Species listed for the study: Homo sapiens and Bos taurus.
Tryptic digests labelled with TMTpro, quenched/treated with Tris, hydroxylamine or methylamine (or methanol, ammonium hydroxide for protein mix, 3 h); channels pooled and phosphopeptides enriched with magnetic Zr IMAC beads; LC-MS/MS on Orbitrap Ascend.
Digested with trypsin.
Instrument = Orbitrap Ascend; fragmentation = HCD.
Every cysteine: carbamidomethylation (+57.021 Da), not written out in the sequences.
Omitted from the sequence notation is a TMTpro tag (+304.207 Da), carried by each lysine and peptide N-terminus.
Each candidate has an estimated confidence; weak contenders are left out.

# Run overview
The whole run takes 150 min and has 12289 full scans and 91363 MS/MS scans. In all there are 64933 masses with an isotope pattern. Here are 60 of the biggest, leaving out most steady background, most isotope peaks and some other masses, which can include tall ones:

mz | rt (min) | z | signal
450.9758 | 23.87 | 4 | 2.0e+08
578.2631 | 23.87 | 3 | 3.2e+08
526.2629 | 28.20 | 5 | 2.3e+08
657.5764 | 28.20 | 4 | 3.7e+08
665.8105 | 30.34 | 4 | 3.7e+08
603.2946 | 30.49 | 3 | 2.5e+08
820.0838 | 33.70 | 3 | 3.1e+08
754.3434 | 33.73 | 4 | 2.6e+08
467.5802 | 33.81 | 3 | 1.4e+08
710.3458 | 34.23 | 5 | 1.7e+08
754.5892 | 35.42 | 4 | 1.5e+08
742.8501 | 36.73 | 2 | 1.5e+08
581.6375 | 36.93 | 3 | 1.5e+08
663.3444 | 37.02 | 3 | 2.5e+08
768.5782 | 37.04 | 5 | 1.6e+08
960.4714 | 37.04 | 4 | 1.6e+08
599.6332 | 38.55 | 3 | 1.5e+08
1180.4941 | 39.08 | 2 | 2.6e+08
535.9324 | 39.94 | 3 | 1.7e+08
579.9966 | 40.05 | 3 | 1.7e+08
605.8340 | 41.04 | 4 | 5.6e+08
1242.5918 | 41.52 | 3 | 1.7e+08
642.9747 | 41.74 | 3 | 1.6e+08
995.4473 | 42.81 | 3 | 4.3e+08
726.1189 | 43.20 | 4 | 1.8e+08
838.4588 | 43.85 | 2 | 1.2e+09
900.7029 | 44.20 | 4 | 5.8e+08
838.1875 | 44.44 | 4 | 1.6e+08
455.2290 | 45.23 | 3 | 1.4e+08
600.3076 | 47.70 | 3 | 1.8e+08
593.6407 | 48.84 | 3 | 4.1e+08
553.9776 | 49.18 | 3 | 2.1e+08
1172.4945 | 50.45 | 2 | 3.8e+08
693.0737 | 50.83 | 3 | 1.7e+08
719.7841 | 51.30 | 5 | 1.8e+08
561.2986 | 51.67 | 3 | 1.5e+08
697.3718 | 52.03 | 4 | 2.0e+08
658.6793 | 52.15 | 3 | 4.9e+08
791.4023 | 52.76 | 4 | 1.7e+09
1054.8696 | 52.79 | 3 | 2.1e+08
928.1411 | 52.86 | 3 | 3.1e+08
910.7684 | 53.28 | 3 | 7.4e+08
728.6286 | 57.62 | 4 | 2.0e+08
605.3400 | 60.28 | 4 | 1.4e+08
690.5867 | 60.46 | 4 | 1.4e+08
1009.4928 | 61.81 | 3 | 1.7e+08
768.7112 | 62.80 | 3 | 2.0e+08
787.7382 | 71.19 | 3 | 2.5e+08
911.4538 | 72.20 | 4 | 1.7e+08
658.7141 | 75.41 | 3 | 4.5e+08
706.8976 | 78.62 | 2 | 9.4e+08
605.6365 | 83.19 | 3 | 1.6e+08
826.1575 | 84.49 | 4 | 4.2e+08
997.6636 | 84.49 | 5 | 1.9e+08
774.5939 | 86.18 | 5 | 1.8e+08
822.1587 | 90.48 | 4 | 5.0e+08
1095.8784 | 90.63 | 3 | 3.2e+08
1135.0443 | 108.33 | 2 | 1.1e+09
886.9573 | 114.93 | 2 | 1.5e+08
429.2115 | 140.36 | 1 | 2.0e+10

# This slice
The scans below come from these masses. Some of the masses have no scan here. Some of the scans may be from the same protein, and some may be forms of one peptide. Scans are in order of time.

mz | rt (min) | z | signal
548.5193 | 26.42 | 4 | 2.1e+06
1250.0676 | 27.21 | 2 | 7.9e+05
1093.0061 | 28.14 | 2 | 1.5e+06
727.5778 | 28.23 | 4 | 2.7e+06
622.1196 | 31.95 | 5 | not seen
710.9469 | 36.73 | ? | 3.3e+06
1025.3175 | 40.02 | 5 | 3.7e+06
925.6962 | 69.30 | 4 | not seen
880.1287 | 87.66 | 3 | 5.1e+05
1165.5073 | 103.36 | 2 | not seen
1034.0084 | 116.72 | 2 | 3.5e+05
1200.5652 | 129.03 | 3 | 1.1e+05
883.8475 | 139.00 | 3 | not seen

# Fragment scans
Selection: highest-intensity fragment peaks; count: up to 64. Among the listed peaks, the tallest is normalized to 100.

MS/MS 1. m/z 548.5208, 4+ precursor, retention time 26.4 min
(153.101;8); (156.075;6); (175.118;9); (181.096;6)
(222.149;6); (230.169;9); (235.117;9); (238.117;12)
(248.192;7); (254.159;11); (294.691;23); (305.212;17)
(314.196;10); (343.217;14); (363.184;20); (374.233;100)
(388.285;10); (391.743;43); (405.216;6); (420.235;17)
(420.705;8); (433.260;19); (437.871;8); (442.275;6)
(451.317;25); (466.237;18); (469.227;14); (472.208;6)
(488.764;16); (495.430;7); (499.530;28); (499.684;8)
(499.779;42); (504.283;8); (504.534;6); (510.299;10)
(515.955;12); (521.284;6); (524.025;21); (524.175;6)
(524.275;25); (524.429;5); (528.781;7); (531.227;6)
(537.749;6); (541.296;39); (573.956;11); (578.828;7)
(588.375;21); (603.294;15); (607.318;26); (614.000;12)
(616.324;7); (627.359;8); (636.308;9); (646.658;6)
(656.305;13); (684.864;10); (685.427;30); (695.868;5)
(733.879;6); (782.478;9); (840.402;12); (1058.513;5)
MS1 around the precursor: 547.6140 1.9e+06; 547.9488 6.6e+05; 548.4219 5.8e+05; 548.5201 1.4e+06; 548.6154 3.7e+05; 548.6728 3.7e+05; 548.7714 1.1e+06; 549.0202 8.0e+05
Ions assigned: 294.691 (y2^2), 305.212 (whole tag), 314.196 (b3-98^2), 343.217 (y3^2), 363.184 (b3^2), 391.743 (y4^2), 420.235 (b5-98^2), 433.260 (y5-98^2), 451.317 (y1), 466.237 (int PRPD), 469.227 (b5^2), 472.208 (b1), 488.764 (b6-98^2), 510.299 (y7-98^2), 524.025 (precursor-98^4), 524.275 (precursor-98^4+i), 537.749 (b6^2), 573.956 (y12^3), 578.828 (y8-98^2), 588.375 (y2), 603.294 (int PRPDH), 656.305 (b9-98^2), 684.864 (y10-98^2), 685.427 (y3), 782.478 (y4)
Candidate: S[Phospho]PRPDHPGT[Phospho]PPHK (99%)

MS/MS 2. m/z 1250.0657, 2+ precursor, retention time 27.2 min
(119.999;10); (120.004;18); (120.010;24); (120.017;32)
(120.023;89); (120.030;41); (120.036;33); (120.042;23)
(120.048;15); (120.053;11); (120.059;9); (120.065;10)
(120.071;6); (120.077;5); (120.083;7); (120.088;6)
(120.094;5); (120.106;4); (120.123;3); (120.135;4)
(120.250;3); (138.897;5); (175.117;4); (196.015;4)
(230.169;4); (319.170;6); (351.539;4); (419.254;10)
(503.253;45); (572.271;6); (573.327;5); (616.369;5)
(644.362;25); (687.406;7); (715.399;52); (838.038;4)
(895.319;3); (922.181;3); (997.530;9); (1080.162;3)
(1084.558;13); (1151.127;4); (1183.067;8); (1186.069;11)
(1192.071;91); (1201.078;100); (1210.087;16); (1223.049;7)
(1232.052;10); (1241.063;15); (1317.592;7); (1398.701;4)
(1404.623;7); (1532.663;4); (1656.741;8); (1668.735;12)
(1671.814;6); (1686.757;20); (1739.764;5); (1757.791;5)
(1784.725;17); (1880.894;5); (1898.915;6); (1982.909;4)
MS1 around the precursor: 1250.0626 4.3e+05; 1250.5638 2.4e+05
Ions assigned: 175.117 (y1), 319.170 (y3), 419.254 (b2), 503.253 (y5), 572.271 (y6-98), 573.327 (b4), 616.369 (a5), 644.362 (b5), 687.406 (a6), 715.399 (b6), 997.530 (b10), 1084.558 (b11), 1201.078 (precursor-98^2), 1241.063 (precursor-18^2), 1317.592 (y15-98), 1404.623 (y16-98), 1671.814 (b18), 1686.757 (y20-98), 1757.791 (y21-98), 1784.725 (y20), 1898.915 (b21-98), 1982.909 (y24-98)
Candidate: GGPGAAPGGASPASSSSAASS[Phospho]PSSGR (85%); something unlisted (15%)

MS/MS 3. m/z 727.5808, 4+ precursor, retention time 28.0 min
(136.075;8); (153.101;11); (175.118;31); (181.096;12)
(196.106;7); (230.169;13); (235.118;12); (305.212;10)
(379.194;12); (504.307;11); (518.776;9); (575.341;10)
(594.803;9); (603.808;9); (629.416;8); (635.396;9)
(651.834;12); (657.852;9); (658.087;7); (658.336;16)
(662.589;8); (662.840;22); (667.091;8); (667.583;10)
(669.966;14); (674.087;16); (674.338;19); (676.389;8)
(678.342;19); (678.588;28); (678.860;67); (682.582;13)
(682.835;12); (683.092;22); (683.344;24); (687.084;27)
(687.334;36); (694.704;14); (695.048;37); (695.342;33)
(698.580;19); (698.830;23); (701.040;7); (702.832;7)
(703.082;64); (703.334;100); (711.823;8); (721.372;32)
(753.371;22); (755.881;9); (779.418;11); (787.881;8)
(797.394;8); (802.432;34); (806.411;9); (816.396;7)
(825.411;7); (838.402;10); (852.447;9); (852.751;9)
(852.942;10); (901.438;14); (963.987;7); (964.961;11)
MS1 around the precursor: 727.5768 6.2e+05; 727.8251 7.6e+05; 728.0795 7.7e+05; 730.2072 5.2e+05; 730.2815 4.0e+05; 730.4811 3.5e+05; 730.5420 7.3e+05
Ions assigned: 175.118 (y1), 305.212 (whole tag), 504.307 (b2), 518.776 (b8-98^2), 575.341 (b3), 669.966 (y18^3), 676.389 (b4), 703.082 (precursor-98^4), 703.334 (precursor-98^4+i), 721.372 (y14-64^2), 753.371 (y14^2), 779.418 (y7-64), 787.881 (y15-98^2), 802.432 (b6-98), 838.402 (y16-98^2)
Candidate: AQATGS[Phospho]PHTS[Phospho]PTHGGGRPM[Oxidation]PMPVR (85%); something unlisted (15%)

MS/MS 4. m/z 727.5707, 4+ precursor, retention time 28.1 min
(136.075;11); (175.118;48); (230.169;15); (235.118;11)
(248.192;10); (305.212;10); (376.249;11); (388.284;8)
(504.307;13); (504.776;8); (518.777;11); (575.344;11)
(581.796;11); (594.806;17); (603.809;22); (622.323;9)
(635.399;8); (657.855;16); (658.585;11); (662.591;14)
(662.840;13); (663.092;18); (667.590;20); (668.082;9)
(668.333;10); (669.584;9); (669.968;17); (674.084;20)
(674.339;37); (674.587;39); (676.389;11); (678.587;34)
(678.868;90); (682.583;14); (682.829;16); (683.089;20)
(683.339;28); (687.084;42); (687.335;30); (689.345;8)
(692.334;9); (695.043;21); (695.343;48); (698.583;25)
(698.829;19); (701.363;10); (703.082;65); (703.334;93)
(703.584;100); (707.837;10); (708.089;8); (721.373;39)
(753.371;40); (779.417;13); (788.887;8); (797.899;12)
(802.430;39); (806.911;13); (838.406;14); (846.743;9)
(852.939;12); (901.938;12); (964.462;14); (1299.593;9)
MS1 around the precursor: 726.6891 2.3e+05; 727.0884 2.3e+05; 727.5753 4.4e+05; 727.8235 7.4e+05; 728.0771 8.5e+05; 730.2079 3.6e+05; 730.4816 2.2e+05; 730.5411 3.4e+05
The same precursor as scan 3 and at about the same time. Shared peaks include that scan's b2, b3, b4, y1, y14^2 and y18^3.
Ions assigned: 175.118 (y1), 305.212 (whole tag), 376.249 (b1), 504.307 (b2), 518.777 (b8-98^2), 575.344 (b3), 669.968 (y18^3), 676.389 (b4), 703.082 (precursor-98^4), 703.334 (precursor-98^4+i), 703.584 (precursor-98^4+2i), 721.373 (y14-64^2), 753.371 (y14^2), 779.417 (y7-64), 802.430 (b6-98), 838.406 (y16-98^2)
Candidate: AQATGS[Phospho]PHTS[Phospho]PTHGGGRPM[Oxidation]PMPVR (75%); AQATGS[Phospho]PHT[Phospho]SPTHGGGRPM[Oxidation]PMPVR (5%); AQATGS[Phospho]PHT[Phospho]SPTHGGGRPMPM[Oxidation]PVR (5%)

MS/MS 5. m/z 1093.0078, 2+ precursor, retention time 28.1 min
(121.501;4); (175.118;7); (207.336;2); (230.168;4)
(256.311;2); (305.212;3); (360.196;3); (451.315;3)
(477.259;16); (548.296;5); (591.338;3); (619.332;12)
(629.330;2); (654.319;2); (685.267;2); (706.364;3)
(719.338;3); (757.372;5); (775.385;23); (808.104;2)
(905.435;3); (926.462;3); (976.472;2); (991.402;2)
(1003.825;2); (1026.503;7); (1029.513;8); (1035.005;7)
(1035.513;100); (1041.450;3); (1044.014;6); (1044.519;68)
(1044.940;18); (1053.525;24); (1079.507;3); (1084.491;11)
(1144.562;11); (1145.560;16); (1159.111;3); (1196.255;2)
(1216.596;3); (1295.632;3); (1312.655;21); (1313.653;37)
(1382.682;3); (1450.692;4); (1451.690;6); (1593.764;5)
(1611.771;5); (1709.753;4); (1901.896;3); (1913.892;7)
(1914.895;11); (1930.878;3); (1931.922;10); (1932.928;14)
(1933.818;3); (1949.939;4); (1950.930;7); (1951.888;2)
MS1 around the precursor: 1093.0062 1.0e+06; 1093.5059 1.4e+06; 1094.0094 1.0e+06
Ions assigned: 175.118 (y1), 305.212 (whole tag), 360.196 (y4), 477.259 (b2), 548.296 (b3), 591.338 (a4), 619.332 (b4), 706.364 (b5), 719.338 (y8), 775.385 (b6-98), 905.435 (y10), 976.472 (y11), 1041.450 (b8), 1044.014 (precursor-98^2), 1084.491 (precursor-17^2), 1144.562 (y13), 1295.632 (y15-17), 1312.655 (y15)
Candidate: GDAASS[Phospho]PAPAASVGSSQGGAR (98%)

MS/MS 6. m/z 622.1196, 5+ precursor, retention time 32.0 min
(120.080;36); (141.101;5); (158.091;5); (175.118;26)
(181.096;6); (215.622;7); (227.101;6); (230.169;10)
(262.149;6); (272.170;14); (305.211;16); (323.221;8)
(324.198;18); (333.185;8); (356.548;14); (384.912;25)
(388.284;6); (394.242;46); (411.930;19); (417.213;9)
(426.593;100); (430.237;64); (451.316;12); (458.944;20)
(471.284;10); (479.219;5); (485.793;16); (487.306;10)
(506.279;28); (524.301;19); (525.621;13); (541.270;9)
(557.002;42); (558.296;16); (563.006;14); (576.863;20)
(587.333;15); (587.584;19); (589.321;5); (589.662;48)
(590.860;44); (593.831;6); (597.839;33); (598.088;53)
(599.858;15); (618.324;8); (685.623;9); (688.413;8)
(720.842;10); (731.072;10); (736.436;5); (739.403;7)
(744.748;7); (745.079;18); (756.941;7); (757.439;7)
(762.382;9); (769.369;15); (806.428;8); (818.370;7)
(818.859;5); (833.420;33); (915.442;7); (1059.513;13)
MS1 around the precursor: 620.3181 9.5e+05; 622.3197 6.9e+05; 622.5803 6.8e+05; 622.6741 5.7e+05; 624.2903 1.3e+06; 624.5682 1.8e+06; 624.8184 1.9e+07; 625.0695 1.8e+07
Ions assigned: 158.091 (y1-17), 175.118 (y1), 272.170 (y2), 305.211 (whole tag), 324.198 (b6^3), 356.548 (b7^3), 394.242 (b8^3), 417.213 (y7^2), 426.593 (b9^3), 458.944 (b10^3), 485.793 (b6^2), 506.279 (y4), 590.860 (b8^2), 720.842 (y13-98^2), 736.436 (b11^2), 769.369 (y14-98^2), 833.420 (y7), 1059.513 (y9)
Candidate: RRPGAQPLPPPPPSQS[Phospho]PEPTEPHPR (80%); RRPGAQPLPPPPPS[Phospho]QSPEPTEPHPR (20%)

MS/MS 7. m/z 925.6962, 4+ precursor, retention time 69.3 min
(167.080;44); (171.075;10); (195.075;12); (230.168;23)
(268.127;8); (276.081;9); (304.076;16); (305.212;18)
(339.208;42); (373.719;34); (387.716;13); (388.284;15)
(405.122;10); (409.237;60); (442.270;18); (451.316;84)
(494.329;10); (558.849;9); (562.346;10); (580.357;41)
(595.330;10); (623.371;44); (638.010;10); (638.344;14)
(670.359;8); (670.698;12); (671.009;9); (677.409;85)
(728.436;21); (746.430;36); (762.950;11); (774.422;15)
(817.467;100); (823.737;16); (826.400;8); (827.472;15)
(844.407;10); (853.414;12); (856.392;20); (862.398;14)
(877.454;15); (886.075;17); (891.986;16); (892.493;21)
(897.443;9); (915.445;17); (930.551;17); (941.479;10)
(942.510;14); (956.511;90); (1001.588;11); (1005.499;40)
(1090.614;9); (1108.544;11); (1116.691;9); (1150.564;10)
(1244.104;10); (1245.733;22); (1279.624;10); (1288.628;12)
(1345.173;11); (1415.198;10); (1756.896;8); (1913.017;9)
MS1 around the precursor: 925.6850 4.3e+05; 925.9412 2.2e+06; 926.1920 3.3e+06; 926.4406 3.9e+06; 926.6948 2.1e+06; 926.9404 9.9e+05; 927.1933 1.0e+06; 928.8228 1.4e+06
Ions assigned: none made
Candidate: not identified

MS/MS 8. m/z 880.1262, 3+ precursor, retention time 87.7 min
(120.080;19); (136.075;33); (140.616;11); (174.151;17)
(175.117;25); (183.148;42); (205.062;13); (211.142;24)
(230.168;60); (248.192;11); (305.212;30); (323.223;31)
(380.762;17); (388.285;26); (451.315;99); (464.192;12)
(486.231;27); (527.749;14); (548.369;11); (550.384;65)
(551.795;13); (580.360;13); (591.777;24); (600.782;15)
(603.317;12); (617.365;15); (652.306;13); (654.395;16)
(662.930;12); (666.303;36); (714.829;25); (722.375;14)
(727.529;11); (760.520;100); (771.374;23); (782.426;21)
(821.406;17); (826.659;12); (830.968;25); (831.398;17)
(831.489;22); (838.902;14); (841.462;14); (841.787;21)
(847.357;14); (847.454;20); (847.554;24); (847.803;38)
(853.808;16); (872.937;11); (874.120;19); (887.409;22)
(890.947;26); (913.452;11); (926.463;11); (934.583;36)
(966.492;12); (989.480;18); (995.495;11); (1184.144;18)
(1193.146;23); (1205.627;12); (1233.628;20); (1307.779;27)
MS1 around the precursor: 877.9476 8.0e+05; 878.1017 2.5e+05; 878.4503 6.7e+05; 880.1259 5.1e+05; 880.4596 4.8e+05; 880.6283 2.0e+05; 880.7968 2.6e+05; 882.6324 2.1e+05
Ions assigned: 136.075 (imm Y), 183.148 (int PL-28), 211.142 (int PL), 305.212 (whole tag), 380.762 (y4^2), 451.315 (y1), 486.231 (b6^2), 527.749 (b7-18^2), 550.384 (y2), 551.795 (b8-98^2), 591.777 (b8-18^2), 600.782 (b8^2), 617.365 (b3-98), 654.395 (y9^2), 666.303 (b9^2), 714.829 (b10^2), 722.375 (b11-98^2), 760.520 (y4), 771.374 (b11^2), 847.554 (y5), 874.120 (precursor-18^3), 887.409 (b13-18^2), 890.947 (b14-98^2), 934.583 (y6), 1233.628 (b9-98), 1307.779 (y9)
Candidate: RSS[Phospho]QGATQMPLYSSPIVK (50%); RS[Phospho]SQGATQMPLYSSPIVK (35%); RSSQGAT[Phospho]QMPLYSSPIVK (15%)

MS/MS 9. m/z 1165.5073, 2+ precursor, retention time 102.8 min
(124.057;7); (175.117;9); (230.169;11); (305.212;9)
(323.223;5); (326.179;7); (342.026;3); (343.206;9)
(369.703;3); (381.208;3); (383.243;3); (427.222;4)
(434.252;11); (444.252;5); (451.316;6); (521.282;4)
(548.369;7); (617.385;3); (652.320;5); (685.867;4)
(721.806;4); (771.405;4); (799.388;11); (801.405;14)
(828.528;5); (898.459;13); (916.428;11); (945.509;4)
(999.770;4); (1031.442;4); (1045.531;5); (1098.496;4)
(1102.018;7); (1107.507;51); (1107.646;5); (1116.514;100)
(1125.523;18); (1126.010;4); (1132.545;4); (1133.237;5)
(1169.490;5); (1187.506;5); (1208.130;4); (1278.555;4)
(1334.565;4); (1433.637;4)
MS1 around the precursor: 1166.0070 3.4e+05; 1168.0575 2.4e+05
Ions assigned: 175.117 (y1), 305.212 (whole tag), 326.179 (y3-17), 343.206 (y3), 427.222 (y4-17), 434.252 (b1), 444.252 (y4), 521.282 (b2), 652.320 (b3), 799.388 (b4), 801.405 (y7), 898.459 (b5), 916.428 (y8), 1031.442 (y9), 1045.531 (b6), 1116.514 (precursor-98^2), 1132.545 (b7), 1187.506 (y11-98), 1334.565 (y12-98), 1433.637 (y13-98)
Candidate: ESMFVFSS[Phospho]DDEEVTPAR (80%); ESMFVFS[Phospho]SDDEEVTPAR (20%)

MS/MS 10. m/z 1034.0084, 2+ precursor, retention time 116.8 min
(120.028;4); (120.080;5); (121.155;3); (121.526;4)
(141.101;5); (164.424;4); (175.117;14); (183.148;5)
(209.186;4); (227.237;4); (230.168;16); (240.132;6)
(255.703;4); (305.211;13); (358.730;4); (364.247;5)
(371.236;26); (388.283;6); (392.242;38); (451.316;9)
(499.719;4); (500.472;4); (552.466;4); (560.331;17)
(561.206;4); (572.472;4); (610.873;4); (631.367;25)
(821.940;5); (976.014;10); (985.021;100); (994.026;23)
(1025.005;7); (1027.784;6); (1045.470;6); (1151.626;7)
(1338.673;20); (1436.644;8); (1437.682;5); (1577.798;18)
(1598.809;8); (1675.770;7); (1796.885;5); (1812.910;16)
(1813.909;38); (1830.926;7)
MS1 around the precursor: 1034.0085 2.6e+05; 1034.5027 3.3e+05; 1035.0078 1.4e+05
Ions assigned: 120.080 (imm F), 175.117 (y1), 240.132 (int PAA), 305.211 (whole tag), 364.247 (a1), 371.236 (y3), 392.242 (b1), 560.331 (b3), 631.367 (b4), 985.021 (precursor-98^2), 1025.005 (precursor-18^2), 1151.626 (b8), 1338.673 (y12-98), 1436.644 (y12), 1577.798 (y15-98), 1598.809 (b13-98), 1675.770 (y15)
Candidate: SPAAPYFLGSSFS[Phospho]PVR (70%); SPAAPYFLGS[Phospho]SFSPVR (10%); SPAAPYFLGSS[Phospho]FSPVR (10%)

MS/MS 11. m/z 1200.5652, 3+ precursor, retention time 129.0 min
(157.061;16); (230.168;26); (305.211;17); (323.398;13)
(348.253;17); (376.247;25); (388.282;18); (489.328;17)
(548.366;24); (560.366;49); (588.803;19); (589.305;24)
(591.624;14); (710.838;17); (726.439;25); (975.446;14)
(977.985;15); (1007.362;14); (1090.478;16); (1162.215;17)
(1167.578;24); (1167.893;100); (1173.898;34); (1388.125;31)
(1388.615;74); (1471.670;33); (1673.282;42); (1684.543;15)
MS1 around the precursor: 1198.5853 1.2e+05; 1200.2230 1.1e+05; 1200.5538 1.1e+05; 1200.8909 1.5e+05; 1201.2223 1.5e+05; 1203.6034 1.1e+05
Ions assigned: 305.211 (whole tag), 348.253 (a1), 376.247 (b1), 489.328 (b2), 560.366 (b3), 588.803 (y9^2), 589.305 (y9^2+i), 710.838 (y11^2), 726.439 (b5-98), 1388.125 (y22^2), 1388.615 (y22^2+i)
Candidate: ALAPS[Phospho]PPAEFIYYCVDEDELQPYTNRR as its M+1 isotope (60%); something unlisted (40%)

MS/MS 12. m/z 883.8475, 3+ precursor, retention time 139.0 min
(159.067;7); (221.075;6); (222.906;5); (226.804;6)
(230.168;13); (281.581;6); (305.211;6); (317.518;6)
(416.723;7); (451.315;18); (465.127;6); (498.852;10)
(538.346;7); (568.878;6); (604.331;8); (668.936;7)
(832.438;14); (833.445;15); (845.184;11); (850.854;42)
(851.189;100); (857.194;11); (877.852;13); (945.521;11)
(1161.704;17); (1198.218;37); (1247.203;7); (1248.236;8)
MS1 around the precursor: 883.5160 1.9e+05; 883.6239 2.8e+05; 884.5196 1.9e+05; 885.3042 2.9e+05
Ions assigned: 305.211 (whole tag), 451.315 (y1), 498.852 (y3^2), 568.878 (y5-98^2), 604.331 (b4), 668.936 (y7-98^2), 832.438 (b6), 833.445 (b6+i), 850.854 (precursor-98^3), 851.189 (precursor-98^3+i), 945.521 (b7)
Candidate: GGGQLDLLGVSLAS[Phospho]LKK as its M+1 isotope (70%); GGGQLDLLGVS[Phospho]LASLKK as its M+1 isotope (20%)

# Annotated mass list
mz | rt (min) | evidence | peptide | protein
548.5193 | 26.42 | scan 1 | S[Phospho]PRPDHPGT[Phospho]PPHK | WEE1
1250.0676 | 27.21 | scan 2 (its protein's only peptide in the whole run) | GGPGAAPGGASPASSSSAASS[Phospho]PSSGR | KLF16 (rests on one peptide)
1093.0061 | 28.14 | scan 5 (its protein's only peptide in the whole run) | GDAASS[Phospho]PAPAASVGSSQGGAR | CHTF18 (rests on one peptide)
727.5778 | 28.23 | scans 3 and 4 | AQATGS[Phospho]PHTS[Phospho]PTHGGGRPM[Oxidation]PMPVR | DTNB
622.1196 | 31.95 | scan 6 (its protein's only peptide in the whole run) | RRPGAQPLPPPPPSQS[Phospho]PEPTEPHPR (site uncertain) | MBD1 (rests on one peptide)
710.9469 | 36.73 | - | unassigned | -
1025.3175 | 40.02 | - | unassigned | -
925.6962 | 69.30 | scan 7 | unassigned | -
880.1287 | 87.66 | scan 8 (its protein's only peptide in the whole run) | RSS[Phospho]QGATQMPLYSSPIVK (site uncertain) | LIPE (rests on one peptide)
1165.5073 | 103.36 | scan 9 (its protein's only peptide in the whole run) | ESMFVFSS[Phospho]DDEEVTPAR (site uncertain) | SESN1 (rests on one peptide)
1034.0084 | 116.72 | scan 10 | SPAAPYFLGSSFS[Phospho]PVR (site uncertain) | WEE1
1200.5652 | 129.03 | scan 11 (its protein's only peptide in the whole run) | ALAPS[Phospho]PPAEFIYYCVDEDELQPYTNRR as its M+1 isotope (uncertain) | MBD1, if the peptide is right (rests on one peptide)
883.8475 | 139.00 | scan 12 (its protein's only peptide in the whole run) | GGGQLDLLGVSLAS[Phospho]LKK as its M+1 isotope (site uncertain) | CHTF18 (rests on one peptide)

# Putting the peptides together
- Scans 1 and 10: 2 peptides of Wee1-like protein kinase (WEE1, P30291). These scans cover residues 127-142 and 165-177 of its 646 residues.
- Scans 5 and 12: 2 peptides of Chromosome transmission fidelity protein 18 homolog (CHTF18, Q8WVB6). These scans cover residues 59-79 and 212-228 of its 975 residues.